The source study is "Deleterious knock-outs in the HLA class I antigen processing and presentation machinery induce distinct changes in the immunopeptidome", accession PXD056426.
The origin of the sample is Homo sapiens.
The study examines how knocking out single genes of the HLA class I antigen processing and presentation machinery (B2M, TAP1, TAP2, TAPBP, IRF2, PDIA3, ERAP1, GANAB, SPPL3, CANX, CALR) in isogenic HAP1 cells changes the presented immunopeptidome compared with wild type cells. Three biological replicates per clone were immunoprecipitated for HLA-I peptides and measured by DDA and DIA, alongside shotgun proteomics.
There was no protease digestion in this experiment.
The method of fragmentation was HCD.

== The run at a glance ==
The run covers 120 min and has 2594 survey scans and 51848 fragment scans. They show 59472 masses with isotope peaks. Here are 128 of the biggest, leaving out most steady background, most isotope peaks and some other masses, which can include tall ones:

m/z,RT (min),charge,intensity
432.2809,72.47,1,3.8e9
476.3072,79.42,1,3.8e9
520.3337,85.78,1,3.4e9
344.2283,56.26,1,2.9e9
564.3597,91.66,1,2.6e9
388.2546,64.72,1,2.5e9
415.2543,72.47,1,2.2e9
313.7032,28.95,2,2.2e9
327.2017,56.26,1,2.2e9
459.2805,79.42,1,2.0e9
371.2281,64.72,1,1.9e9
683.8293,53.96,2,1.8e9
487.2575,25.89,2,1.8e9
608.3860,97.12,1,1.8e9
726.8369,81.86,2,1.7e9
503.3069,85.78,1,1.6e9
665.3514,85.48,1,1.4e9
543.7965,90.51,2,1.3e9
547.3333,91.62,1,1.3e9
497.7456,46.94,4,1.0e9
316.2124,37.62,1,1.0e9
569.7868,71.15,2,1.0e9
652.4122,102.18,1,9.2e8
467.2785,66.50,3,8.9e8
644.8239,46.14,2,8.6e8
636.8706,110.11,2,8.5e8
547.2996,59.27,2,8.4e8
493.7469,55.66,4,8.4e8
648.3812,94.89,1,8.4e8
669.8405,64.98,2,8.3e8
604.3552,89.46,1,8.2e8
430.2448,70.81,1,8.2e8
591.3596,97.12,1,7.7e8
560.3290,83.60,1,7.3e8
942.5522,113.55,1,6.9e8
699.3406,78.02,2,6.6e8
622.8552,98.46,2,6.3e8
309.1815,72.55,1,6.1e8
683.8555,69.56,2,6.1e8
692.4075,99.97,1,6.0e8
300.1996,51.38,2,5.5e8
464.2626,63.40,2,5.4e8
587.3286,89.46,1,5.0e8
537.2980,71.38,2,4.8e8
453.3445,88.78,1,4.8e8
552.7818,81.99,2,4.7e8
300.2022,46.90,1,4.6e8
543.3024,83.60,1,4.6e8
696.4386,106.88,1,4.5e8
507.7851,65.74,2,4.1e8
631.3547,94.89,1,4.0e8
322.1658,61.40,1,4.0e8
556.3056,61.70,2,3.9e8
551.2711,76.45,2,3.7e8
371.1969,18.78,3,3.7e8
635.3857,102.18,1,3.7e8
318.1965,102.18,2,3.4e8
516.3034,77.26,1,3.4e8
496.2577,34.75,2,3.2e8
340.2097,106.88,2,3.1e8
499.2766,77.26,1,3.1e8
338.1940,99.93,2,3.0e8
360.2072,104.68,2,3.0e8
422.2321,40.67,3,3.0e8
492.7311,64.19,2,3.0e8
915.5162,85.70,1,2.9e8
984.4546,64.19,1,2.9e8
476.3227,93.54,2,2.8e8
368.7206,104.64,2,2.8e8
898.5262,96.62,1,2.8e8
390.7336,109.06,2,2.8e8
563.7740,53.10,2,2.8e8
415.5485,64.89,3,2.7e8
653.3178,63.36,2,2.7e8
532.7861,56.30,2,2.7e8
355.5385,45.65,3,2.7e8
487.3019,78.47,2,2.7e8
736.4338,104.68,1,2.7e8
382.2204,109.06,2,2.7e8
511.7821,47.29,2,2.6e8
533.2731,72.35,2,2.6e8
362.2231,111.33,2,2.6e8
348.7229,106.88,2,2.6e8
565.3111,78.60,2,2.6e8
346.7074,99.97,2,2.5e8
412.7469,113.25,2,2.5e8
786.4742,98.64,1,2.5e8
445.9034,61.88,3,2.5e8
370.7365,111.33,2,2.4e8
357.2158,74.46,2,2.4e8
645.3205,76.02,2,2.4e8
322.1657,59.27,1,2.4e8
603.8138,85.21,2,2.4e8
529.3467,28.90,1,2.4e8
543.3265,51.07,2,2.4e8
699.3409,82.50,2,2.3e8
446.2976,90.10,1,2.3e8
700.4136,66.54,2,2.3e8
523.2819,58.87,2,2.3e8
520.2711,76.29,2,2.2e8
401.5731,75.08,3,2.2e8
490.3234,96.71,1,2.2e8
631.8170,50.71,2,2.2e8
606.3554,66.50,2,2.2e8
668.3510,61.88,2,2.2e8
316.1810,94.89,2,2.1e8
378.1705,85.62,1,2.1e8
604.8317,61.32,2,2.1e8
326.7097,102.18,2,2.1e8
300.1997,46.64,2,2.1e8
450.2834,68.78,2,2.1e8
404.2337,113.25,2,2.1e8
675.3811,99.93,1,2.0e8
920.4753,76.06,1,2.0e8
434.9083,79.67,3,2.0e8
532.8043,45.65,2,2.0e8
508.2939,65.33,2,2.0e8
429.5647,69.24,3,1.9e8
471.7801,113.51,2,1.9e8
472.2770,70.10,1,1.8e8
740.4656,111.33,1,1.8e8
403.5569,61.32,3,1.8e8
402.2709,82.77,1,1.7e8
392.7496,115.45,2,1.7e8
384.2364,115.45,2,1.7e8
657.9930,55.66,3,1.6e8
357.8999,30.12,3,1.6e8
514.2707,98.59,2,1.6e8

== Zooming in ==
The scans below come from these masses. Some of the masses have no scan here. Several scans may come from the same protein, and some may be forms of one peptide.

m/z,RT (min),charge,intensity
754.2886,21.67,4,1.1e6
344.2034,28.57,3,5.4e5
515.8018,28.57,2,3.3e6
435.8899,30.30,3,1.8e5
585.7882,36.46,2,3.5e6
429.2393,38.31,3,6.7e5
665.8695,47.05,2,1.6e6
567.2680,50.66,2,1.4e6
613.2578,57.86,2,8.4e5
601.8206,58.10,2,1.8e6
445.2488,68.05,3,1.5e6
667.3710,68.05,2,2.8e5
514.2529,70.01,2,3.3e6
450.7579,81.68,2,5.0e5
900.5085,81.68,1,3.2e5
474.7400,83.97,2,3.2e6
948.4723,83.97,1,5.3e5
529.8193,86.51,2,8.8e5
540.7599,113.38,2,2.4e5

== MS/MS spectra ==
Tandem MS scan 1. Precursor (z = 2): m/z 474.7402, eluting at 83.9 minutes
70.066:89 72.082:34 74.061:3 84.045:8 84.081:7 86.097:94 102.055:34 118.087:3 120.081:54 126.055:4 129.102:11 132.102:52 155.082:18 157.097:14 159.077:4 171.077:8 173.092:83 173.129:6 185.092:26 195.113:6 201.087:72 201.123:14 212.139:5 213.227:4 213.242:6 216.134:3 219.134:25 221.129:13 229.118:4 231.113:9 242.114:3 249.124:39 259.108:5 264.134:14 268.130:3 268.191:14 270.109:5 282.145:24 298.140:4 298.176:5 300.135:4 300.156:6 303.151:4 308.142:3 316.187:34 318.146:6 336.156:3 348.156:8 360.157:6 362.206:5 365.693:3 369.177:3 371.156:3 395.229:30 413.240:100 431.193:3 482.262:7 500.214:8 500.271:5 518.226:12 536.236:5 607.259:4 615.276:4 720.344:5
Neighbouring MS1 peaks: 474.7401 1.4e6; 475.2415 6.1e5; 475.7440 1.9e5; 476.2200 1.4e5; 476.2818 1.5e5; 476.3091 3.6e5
Hits: {"AEFTSPPSL": "99%"}
Source protein: Pre-mRNA 3'-end-processing factor FIP1 (FIP1L1, Q6UN15)
Marked peaks: 132.10 -> y1 | 219.13 -> y2 | 316.19 -> y3 | 413.24 -> y4 | 500.27 -> y5 | 201.09 -> b2 | 348.16 -> b3 | 536.24 -> b5 | 201.12 -> y2-H2O | 298.18 -> y3-H2O | 395.23 -> y4-H2O | 482.26 -> y5-H2O | 431.19 -> b4-H2O | 518.23 -> b5-H2O | 615.28 -> b6-H2O | 173.09 -> a2 | 157.10 -> SP-CO internal | 185.09 -> SP internal | 195.11 -> PP internal | 221.13 -> FT-CO internal | 231.11 -> FT-H2O internal | 249.12 -> FT internal | 264.13 -> SPP-H2O internal | 282.15 -> SPP internal | 318.15 -> FTS-H2O internal | 336.16 -> FTS internal | 369.18 -> SPPS internal | 70.07 -> immonium P | 74.06 -> immonium T | 84.05 -> immonium E-H2O | 86.10 -> immonium L/I | 102.06 -> immonium E | 120.08 -> immonium F

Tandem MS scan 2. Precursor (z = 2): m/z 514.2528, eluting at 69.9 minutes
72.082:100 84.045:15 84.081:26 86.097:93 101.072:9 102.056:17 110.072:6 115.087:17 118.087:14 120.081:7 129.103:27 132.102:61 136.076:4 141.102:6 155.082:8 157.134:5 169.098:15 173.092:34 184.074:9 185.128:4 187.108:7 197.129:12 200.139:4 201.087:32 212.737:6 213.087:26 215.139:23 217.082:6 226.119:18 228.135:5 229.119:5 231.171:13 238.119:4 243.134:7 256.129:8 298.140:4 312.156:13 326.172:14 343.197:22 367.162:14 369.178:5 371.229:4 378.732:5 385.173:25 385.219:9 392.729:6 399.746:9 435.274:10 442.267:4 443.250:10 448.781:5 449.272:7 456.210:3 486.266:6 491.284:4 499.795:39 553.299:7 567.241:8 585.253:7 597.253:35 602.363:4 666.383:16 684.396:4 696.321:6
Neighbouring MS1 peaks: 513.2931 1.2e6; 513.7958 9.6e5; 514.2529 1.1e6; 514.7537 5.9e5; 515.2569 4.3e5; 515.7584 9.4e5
Hits: {"AEPASEPDVL": "99%"}
Source protein: MAX gene-associated protein (MGA, Q8IWI9)
Marked peaks: 132.10 -> y1 | 231.17 -> y2 | 443.25 -> y4 | 201.09 -> b2 | 298.14 -> b3 | 369.18 -> b4 | 456.21 -> b5 | 585.25 -> b6 | 567.24 -> b6-H2O | 173.09 -> a2 | 238.12 -> PAS-H2O internal | 256.13 -> PAS internal | 312.16 -> PDV internal | 385.17 -> EPAS internal | 597.25 -> PASEPD internal | 72.08 -> immonium V | 84.05 -> immonium E-H2O | 86.10 -> immonium L/I | 102.06 -> immonium E

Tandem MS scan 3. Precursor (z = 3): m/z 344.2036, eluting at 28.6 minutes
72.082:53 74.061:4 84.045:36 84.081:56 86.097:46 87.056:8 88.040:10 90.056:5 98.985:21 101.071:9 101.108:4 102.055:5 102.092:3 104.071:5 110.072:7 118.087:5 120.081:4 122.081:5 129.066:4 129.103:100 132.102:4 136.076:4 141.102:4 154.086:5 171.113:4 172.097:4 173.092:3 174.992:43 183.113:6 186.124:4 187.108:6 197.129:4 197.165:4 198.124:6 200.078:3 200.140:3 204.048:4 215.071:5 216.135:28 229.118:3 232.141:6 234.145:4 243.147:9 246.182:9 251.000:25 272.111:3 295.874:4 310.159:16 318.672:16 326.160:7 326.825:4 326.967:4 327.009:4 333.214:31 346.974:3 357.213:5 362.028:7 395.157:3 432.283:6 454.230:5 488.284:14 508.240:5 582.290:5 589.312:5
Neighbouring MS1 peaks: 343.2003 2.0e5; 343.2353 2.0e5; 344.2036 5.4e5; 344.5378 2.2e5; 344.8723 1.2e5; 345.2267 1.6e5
Hits: {"KLDNQVSKV": "99%"}
Source protein: Afadin- and alpha-actinin-binding protein (SSX2IP, Q9Y2D8)
Marked peaks: 118.09 -> y1 | 246.18 -> y2 | 333.21 -> y3 | 432.28 -> y4 | 357.21 -> b3 | 454.23 -> b4-NH3 | 582.29 -> b5-NH3 | 101.11 -> a1 | 72.08 -> immonium V | 84.05 -> immonium Q-NH3 | 84.08 -> immonium K-NH3 | 86.10 -> immonium L/I | 87.06 -> immonium N | 88.04 -> immonium D | 101.07 -> immonium Q

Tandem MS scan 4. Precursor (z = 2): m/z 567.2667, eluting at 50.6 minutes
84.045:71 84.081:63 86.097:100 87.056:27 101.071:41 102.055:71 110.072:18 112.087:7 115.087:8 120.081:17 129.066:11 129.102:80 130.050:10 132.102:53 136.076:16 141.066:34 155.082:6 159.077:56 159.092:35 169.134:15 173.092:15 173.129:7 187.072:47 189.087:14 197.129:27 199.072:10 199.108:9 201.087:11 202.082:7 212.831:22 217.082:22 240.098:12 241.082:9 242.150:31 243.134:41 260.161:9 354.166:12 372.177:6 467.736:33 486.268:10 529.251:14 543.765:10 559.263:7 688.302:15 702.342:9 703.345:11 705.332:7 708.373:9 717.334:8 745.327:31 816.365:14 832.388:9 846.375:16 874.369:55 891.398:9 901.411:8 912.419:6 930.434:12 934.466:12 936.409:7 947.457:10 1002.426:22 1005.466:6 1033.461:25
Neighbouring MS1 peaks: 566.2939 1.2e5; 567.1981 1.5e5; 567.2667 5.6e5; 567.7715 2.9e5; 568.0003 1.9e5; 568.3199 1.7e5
Hits: {"GEWRSEEQL": "99%"}
Source protein: Protein O-mannosyl-transferase TMTC4 (TMTC4, Q5T4D3)
Marked peaks: 132.10 -> y1 | 260.16 -> y2 | 947.46 -> y7 | 187.07 -> b2 | 529.25 -> b4 | 745.33 -> b6 | 874.37 -> b7 | 1002.43 -> b8 | 242.15 -> y2-H2O | 243.13 -> y2-NH3 | 372.18 -> y3-NH3 | 930.43 -> y7-NH3 | 159.08 -> a2 | 717.33 -> a6 | 846.38 -> a7 | 559.26 -> EWRS internal | 84.05 -> immonium E-H2O | 86.10 -> immonium L/I | 101.07 -> immonium Q | 102.06 -> immonium E | 112.09 -> immonium R-NH3 | 159.09 -> immonium W

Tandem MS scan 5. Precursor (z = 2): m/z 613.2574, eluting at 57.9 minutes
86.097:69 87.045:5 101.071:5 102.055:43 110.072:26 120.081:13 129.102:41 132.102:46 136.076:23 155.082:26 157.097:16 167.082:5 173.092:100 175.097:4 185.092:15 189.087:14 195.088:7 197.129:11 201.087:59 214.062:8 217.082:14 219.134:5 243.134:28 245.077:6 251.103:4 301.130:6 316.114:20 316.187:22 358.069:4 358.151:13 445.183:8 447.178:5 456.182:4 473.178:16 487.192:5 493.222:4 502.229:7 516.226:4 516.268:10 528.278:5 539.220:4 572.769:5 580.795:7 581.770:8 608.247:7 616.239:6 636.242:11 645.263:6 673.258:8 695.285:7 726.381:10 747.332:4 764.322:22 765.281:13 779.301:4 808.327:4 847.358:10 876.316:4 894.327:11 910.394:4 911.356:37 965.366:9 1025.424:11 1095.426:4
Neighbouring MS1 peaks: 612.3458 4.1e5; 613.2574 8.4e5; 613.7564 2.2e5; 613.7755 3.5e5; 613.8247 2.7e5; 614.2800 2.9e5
Hits: {"AEDYGHYEEL": "99%"}
Source protein: Zinc finger CCCH domain-containing protein 4 (ZC3H4, Q9UPT8)
Marked peaks: 132.10 -> y1 | 747.33 -> y6 | 910.39 -> y7 | 1025.42 -> y8 | 201.09 -> b2 | 316.11 -> b3 | 673.26 -> b6 | 965.37 -> b8 | 243.13 -> y2-H2O | 173.09 -> a2 | 645.26 -> a6 | 195.09 -> GH internal | 217.08 -> ED-CO internal | 245.08 -> ED internal | 301.13 -> HY internal | 358.15 -> YGH internal | 473.18 -> DYGH internal | 487.19 -> GHYE internal | 86.10 -> immonium L/I | 102.06 -> immonium E | 110.07 -> immonium H | 136.08 -> immonium Y

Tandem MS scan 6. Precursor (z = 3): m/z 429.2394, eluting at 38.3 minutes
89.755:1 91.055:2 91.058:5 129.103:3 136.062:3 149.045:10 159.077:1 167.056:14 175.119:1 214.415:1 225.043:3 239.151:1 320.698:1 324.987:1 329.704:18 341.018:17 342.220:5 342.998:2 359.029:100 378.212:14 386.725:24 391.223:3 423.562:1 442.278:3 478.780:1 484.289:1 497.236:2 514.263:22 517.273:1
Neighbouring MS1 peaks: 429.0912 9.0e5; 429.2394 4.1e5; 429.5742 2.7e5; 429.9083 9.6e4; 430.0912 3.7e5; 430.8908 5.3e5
Hits: {"REIDVRIDRN": "35%", "REIDVRLDRN": "25%"}
Leucine and isoleucine cannot be told apart here.
Source protein: Heterogeneous nuclear ribonucleoprotein M (HNRNPM, P52272) (or a close relative), if the peptide is right
Marked peaks (top candidate): 517.27 -> y4 | 386.73 -> y6++ | 514.26 -> b4 | 378.21 -> y6-NH3++ | 497.24 -> b4-NH3 | 423.56 -> precursor-NH3+++ | 484.29 -> IDVR internal

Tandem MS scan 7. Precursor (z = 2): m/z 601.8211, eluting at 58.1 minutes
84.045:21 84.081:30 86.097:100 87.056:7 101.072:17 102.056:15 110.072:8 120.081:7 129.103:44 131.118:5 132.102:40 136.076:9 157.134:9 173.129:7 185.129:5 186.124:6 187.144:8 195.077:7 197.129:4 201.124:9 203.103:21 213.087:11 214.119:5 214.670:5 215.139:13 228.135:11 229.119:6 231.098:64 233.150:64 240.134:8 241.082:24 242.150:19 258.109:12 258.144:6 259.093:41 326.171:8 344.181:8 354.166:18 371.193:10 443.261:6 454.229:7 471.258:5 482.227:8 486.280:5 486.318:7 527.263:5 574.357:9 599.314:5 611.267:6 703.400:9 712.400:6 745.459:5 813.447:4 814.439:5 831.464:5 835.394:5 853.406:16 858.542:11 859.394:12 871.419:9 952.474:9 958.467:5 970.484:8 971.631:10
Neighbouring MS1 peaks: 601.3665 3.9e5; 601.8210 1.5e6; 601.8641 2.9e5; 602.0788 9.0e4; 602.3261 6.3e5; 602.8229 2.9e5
Hits: {"EELQEKNVTL": "99%"}
Source protein: Kinesin-like protein KIF20B (KIF20B, Q96Q89)
Marked peaks: 132.10 -> y1 | 233.15 -> y2 | 574.36 -> y5 | 703.40 -> y6 | 831.46 -> y7 | 259.09 -> b2 | 871.42 -> b7 | 970.48 -> b8 | 215.14 -> y2-H2O | 813.45 -> y7-H2O | 814.44 -> y7-NH3 | 241.08 -> b2-H2O | 354.17 -> b3-H2O | 482.23 -> b4-H2O | 611.27 -> b5-H2O | 853.41 -> b7-H2O | 952.47 -> b8-H2O | 527.26 -> b9-H2O++ | 102.06 -> a1 | 231.10 -> a2 | 344.18 -> a3 | 173.13 -> VT-CO internal | 186.12 -> NV-CO internal | 201.12 -> VT internal | 214.12 -> NV internal | 240.13 -> EK-H2O internal | 242.15 -> LQ internal | 258.11 -> QE internal | 258.14 -> EK internal | 371.19 -> ELQ internal | 443.26 -> KNVT internal | 471.26 -> EKNV internal | 84.05 -> immonium E-H2O | 84.08 -> immonium K-NH3 | 86.10 -> immonium L/I | 87.06 -> immonium N | 101.07 -> immonium Q

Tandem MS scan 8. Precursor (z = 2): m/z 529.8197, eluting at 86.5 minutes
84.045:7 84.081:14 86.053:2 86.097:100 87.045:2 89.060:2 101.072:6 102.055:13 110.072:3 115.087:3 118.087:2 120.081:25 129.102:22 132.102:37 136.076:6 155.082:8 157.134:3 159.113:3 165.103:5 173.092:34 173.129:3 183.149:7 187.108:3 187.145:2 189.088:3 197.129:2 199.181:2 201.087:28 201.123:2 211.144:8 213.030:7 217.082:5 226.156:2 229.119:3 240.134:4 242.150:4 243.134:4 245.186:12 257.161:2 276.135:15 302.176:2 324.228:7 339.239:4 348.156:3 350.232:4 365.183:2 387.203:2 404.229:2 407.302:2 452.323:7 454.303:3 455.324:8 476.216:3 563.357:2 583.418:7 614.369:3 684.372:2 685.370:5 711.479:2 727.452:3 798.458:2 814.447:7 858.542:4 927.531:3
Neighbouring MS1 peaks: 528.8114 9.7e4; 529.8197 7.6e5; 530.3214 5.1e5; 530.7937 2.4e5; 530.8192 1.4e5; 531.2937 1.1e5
Hits: {"AEFQKPILL": "99%"}
Source protein: E3 ubiquitin-protein ligase RNFT1 (RNFT1, Q5M7Z0)
Marked peaks: 132.10 -> y1 | 245.19 -> y2 | 455.32 -> y4 | 583.42 -> y5 | 711.48 -> y6 | 858.54 -> y7 | 201.09 -> b2 | 348.16 -> b3 | 476.22 -> b4 | 814.45 -> b7 | 927.53 -> b8 | 173.09 -> a2 | 183.15 -> PI-CO internal | 211.14 -> PI internal | 226.16 -> KP internal | 257.16 -> QK internal | 276.14 -> FQ internal | 324.23 -> PIL internal | 339.24 -> KPI internal | 404.23 -> FQK internal | 452.32 -> KPIL internal | 84.05 -> immonium E-H2O | 84.08 -> immonium K-NH3 | 86.10 -> immonium L/I | 101.07 -> immonium Q | 102.06 -> immonium E | 120.08 -> immonium F

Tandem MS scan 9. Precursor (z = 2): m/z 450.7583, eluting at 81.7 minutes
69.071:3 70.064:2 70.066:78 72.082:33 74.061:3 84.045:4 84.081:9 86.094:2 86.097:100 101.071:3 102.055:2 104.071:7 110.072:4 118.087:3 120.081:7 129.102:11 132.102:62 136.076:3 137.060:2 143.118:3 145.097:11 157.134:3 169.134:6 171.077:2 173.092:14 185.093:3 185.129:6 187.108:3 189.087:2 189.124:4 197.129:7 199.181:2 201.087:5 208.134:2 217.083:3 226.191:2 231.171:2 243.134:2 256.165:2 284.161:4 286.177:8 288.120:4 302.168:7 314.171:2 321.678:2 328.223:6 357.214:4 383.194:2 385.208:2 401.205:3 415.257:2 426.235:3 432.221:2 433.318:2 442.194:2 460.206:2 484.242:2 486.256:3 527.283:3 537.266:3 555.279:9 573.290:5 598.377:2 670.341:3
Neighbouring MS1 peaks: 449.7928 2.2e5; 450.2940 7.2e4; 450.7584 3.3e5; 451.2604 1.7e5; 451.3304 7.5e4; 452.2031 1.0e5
Hits: {"TAIAESPVI": "99%"}
Source protein: Centrosomal protein of 192 kDa (CEP192, Q8TEP8)
Marked peaks: 132.10 -> y1 | 231.17 -> y2 | 328.22 -> y3 | 415.26 -> y4 | 173.09 -> b2 | 286.18 -> b3 | 357.21 -> b4 | 486.26 -> b5 | 573.29 -> b6 | 670.34 -> b7 | 555.28 -> b6-H2O | 74.06 -> a1 | 145.10 -> a2 | 157.13 -> AI-CO internal | 169.13 -> PV-CO internal | 185.09 -> SP internal | 185.13 -> AI internal | 189.09 -> ES-CO internal | 197.13 -> PV internal | 201.09 -> AE internal | 217.08 -> ES internal | 256.17 -> AIA internal | 284.16 -> SPV internal | 288.12 -> AES internal | 314.17 -> IAE internal | 385.21 -> AIAE internal | 401.21 -> IAES internal | 70.07 -> immonium P | 72.08 -> immonium V | 84.05 -> immonium E-H2O | 86.10 -> immonium L/I | 102.06 -> immonium E

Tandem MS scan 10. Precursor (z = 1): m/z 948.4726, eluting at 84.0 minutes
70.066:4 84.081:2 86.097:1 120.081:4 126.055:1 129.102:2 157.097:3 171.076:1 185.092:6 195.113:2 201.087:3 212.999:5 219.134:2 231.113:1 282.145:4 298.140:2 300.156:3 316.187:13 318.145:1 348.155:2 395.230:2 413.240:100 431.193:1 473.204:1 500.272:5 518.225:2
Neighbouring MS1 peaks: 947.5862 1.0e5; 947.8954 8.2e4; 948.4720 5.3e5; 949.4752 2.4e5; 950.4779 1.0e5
The same neutral mass as scan 1, at another charge and at about the same time. Recurring here: scan 1's b2, b3, y2, y3, y4 and y5.
Hits: {"AEFTSPPSL": "99%"}
Source protein: Pre-mRNA 3'-end-processing factor FIP1 (FIP1L1, Q6UN15)
Marked peaks: 219.13 -> y2 | 316.19 -> y3 | 413.24 -> y4 | 500.27 -> y5 | 201.09 -> b2 | 348.16 -> b3 | 395.23 -> y4-H2O | 431.19 -> b4-H2O | 518.23 -> b5-H2O | 157.10 -> SP-CO internal | 185.09 -> SP internal | 195.11 -> PP internal | 282.15 -> SPP internal | 70.07 -> immonium P | 86.10 -> immonium L/I | 120.08 -> immonium F

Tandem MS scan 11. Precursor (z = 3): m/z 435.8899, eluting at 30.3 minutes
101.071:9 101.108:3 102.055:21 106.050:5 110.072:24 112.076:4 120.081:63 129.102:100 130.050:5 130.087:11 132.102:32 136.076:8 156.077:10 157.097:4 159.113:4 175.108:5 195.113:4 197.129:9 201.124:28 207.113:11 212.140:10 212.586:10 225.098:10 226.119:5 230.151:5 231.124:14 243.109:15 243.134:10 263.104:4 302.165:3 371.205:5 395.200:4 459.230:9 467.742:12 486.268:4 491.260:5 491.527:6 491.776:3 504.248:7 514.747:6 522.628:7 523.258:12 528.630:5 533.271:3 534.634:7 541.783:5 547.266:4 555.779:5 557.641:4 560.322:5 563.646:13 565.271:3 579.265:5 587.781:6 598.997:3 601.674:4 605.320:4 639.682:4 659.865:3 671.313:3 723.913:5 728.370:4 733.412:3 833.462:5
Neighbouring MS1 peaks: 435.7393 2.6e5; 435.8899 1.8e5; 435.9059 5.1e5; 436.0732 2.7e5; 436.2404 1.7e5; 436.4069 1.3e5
Hits: {"KM(ox)IDERQQEL": "99%"}
Source protein: Vinculin (VCL, P18206)
Marked peaks: 132.10 -> y1 | 195.11 -> b3++ | 504.25 -> b4 | 395.20 -> b6++ | 459.23 -> b7++ | 523.26 -> b8++ | 587.78 -> b9++ | 243.13 -> y2-H2O | 212.14 -> b2-CH4SO | 514.75 -> b8-NH3++ | 579.27 -> b9-NH3++ | 101.11 -> a1 | 101.07 -> immonium Q | 102.06 -> immonium E

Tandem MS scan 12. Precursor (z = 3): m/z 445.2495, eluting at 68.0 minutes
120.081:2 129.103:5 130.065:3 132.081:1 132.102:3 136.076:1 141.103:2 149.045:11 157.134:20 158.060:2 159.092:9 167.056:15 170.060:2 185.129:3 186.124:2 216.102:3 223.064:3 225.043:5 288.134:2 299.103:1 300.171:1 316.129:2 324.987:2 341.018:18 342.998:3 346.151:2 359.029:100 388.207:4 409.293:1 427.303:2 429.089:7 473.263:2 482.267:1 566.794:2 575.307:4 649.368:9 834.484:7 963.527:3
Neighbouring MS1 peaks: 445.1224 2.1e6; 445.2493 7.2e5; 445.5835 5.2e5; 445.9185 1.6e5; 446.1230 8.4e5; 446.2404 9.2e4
Hits: {"ALWEGKPRTYI": "99%"}
Source protein: MAX gene-associated protein (MGA, Q8IWI9)
Marked peaks: 132.10 -> y1 | 649.37 -> y5 | 834.48 -> y7 | 963.53 -> y8 | 482.27 -> y8++ | 575.31 -> y9++ | 185.13 -> b2 | 473.26 -> y8-H2O++ | 566.79 -> y9-NH3++ | 157.13 -> a2 | 136.08 -> immonium Y | 159.09 -> immonium W

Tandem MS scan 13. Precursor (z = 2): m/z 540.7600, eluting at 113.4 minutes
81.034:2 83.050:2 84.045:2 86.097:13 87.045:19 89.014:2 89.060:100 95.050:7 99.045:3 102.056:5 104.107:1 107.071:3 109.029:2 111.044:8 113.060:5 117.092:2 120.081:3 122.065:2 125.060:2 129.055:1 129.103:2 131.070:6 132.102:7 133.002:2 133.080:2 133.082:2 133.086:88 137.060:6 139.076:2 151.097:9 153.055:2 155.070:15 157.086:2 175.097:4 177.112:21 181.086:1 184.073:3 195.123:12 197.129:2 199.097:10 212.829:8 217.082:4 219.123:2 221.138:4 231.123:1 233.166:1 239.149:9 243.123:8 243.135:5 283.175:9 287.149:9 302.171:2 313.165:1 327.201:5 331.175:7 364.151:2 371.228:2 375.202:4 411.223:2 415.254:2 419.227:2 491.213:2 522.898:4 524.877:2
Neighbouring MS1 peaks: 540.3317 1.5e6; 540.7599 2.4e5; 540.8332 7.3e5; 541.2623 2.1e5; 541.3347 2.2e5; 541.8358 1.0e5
Hits: no reliable match

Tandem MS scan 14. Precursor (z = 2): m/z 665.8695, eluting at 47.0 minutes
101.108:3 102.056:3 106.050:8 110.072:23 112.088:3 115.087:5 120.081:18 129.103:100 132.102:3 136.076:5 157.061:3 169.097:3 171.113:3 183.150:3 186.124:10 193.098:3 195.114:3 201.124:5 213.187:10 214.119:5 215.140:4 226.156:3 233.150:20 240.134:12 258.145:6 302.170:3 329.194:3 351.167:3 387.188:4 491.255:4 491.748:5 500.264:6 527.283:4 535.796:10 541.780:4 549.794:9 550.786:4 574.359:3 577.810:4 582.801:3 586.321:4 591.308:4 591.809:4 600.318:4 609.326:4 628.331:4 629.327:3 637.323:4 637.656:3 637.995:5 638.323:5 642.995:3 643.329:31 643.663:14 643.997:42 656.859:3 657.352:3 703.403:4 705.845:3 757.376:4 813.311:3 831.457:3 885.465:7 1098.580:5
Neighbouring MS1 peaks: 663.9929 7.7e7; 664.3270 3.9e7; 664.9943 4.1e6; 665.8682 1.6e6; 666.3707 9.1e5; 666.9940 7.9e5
Relative to scan 7, the neutral mass is about 128.10 Da heavier. Recurring here: that scan's y1, y2, y5, y6 and y7. Shifted by that mass: scan 7's b2 to 387.19 (b3 here), b8 to 1098.58 (b9 here).
Hits: {"KEELQEKNVTL": "99%"}
Source protein: Kinesin-like protein KIF20B (KIF20B, Q96Q89)
Marked peaks: 132.10 -> y1 | 233.15 -> y2 | 574.36 -> y5 | 703.40 -> y6 | 831.46 -> y7 | 258.15 -> b2 | 387.19 -> b3 | 628.33 -> b5 | 757.38 -> b6 | 885.47 -> b7 | 1098.58 -> b9 | 549.79 -> b9++ | 600.32 -> b10++ | 215.14 -> y2-H2O | 240.13 -> b2-H2O | 491.26 -> b8-H2O++ | 491.75 -> b8-NH3++ | 591.31 -> b10-H2O++ | 591.81 -> b10-NH3++ | 101.11 -> a1 | 656.86 -> precursor-H2O++ | 657.35 -> precursor-NH3++ | 102.06 -> immonium E

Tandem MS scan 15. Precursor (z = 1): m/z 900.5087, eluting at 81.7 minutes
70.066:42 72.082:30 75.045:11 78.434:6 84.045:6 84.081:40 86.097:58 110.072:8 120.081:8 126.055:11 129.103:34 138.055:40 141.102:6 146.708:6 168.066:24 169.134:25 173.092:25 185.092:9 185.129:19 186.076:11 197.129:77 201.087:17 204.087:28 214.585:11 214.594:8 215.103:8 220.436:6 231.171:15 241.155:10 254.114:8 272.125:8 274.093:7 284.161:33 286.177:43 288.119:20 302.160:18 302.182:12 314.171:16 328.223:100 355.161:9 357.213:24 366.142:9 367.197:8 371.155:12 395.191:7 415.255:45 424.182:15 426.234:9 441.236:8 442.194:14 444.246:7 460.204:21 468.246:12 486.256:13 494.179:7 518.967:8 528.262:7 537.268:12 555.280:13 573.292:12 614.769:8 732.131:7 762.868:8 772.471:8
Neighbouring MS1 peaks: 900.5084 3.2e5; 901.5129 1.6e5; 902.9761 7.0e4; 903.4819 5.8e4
Same neutral mass as scan 9, at another charge and at about the same time. Shared peaks include scan 9's b2, b3, b4, b5, b6, y2, y3 and y4.
Hits: {"TAIAESPVI": "99%"}
Source protein: Centrosomal protein of 192 kDa (CEP192, Q8TEP8)
Marked peaks: 231.17 -> y2 | 328.22 -> y3 | 415.26 -> y4 | 173.09 -> b2 | 286.18 -> b3 | 357.21 -> b4 | 486.26 -> b5 | 573.29 -> b6 | 468.25 -> b5-H2O | 555.28 -> b6-H2O | 284.16 -> SPV internal | 288.12 -> AES internal | 314.17 -> IAE internal | 70.07 -> immonium P | 72.08 -> immonium V | 84.05 -> immonium E-H2O | 86.10 -> immonium L/I

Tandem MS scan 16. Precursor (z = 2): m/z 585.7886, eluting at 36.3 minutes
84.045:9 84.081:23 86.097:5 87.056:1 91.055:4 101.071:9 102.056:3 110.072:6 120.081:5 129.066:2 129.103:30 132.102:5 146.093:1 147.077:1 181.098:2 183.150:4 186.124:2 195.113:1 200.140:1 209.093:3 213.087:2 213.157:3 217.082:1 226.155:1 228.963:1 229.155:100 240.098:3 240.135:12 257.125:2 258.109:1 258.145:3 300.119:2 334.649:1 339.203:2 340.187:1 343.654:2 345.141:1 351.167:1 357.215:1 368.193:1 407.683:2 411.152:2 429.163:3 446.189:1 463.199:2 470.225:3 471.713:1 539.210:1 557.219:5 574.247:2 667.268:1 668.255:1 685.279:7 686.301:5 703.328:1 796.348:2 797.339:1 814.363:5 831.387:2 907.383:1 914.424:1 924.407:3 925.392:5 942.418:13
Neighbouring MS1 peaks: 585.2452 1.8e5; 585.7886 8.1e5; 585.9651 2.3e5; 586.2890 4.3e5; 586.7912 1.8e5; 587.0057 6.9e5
Hits: {"KEPDSEQQPL": "99%"}
Source protein: MAX gene-associated protein (MGA, Q8IWI9)
Marked peaks: 132.10 -> y1 | 229.16 -> y2 | 357.22 -> y3 | 258.15 -> b2 | 470.23 -> b4 | 686.30 -> b6 | 343.65 -> b6++ | 814.36 -> b7 | 407.68 -> b7++ | 942.42 -> b8 | 471.71 -> b8++ | 339.20 -> y3-H2O | 340.19 -> y3-NH3 | 240.14 -> b2-H2O | 334.65 -> b6-H2O++ | 796.35 -> b7-H2O | 797.34 -> b7-NH3 | 924.41 -> b8-H2O | 925.39 -> b8-NH3 | 463.20 -> b8-NH3++ | 914.42 -> a8 | 213.09 -> PD internal | 217.08 -> SE internal | 240.10 -> EQ-H2O internal | 257.13 -> QQ internal | 258.11 -> EQ internal | 300.12 -> PDS internal | 345.14 -> SEQ internal | 429.16 -> EPDS internal | 557.22 -> PDSEQ internal | 685.28 -> PDSEQQ internal | 84.05 -> immonium E-H2O | 84.08 -> immonium K-NH3 | 86.10 -> immonium L/I | 101.07 -> immonium Q | 102.06 -> immonium E

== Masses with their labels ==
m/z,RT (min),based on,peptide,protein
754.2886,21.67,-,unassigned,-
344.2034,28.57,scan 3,KLDNQVSKV,SSX2IP
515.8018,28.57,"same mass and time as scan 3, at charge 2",KLDNQVSKV,SSX2IP
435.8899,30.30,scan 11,KM(ox)IDERQQEL,VCL
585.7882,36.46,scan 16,KEPDSEQQPL,MGA
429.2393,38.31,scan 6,REIDVRIDRN (only a guess),"HNRNPM (or a close relative), if the peptide is right"
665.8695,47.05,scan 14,KEELQEKNVTL,KIF20B
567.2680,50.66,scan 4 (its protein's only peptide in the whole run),GEWRSEEQL,TMTC4 (rests on one peptide)
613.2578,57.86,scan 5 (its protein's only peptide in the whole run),AEDYGHYEEL,ZC3H4 (rests on one peptide)
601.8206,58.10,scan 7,EELQEKNVTL,KIF20B
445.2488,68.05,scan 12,ALWEGKPRTYI,MGA
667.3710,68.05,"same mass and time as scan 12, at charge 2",ALWEGKPRTYI,MGA
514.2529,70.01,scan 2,AEPASEPDVL,MGA
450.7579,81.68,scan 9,TAIAESPVI,CEP192
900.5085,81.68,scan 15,TAIAESPVI,CEP192
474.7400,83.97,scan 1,AEFTSPPSL,FIP1L1
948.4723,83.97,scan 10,AEFTSPPSL,FIP1L1
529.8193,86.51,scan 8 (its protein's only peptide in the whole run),AEFQKPILL,RNFT1 (rests on one peptide)
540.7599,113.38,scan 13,unassigned,-

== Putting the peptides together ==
- Scans 2, 12 and 16: 3 peptides of MAX gene-associated protein (MGA, Q8IWI9). These scans cover residues 1002-1012, 1281-1290 and 2917-2926 of its 3065 residues.
- Scans 7 and 14: 2 peptides of Kinesin-like protein KIF20B (KIF20B, Q96Q89). These scans cover residues 1125-1135 of its 1820 residues.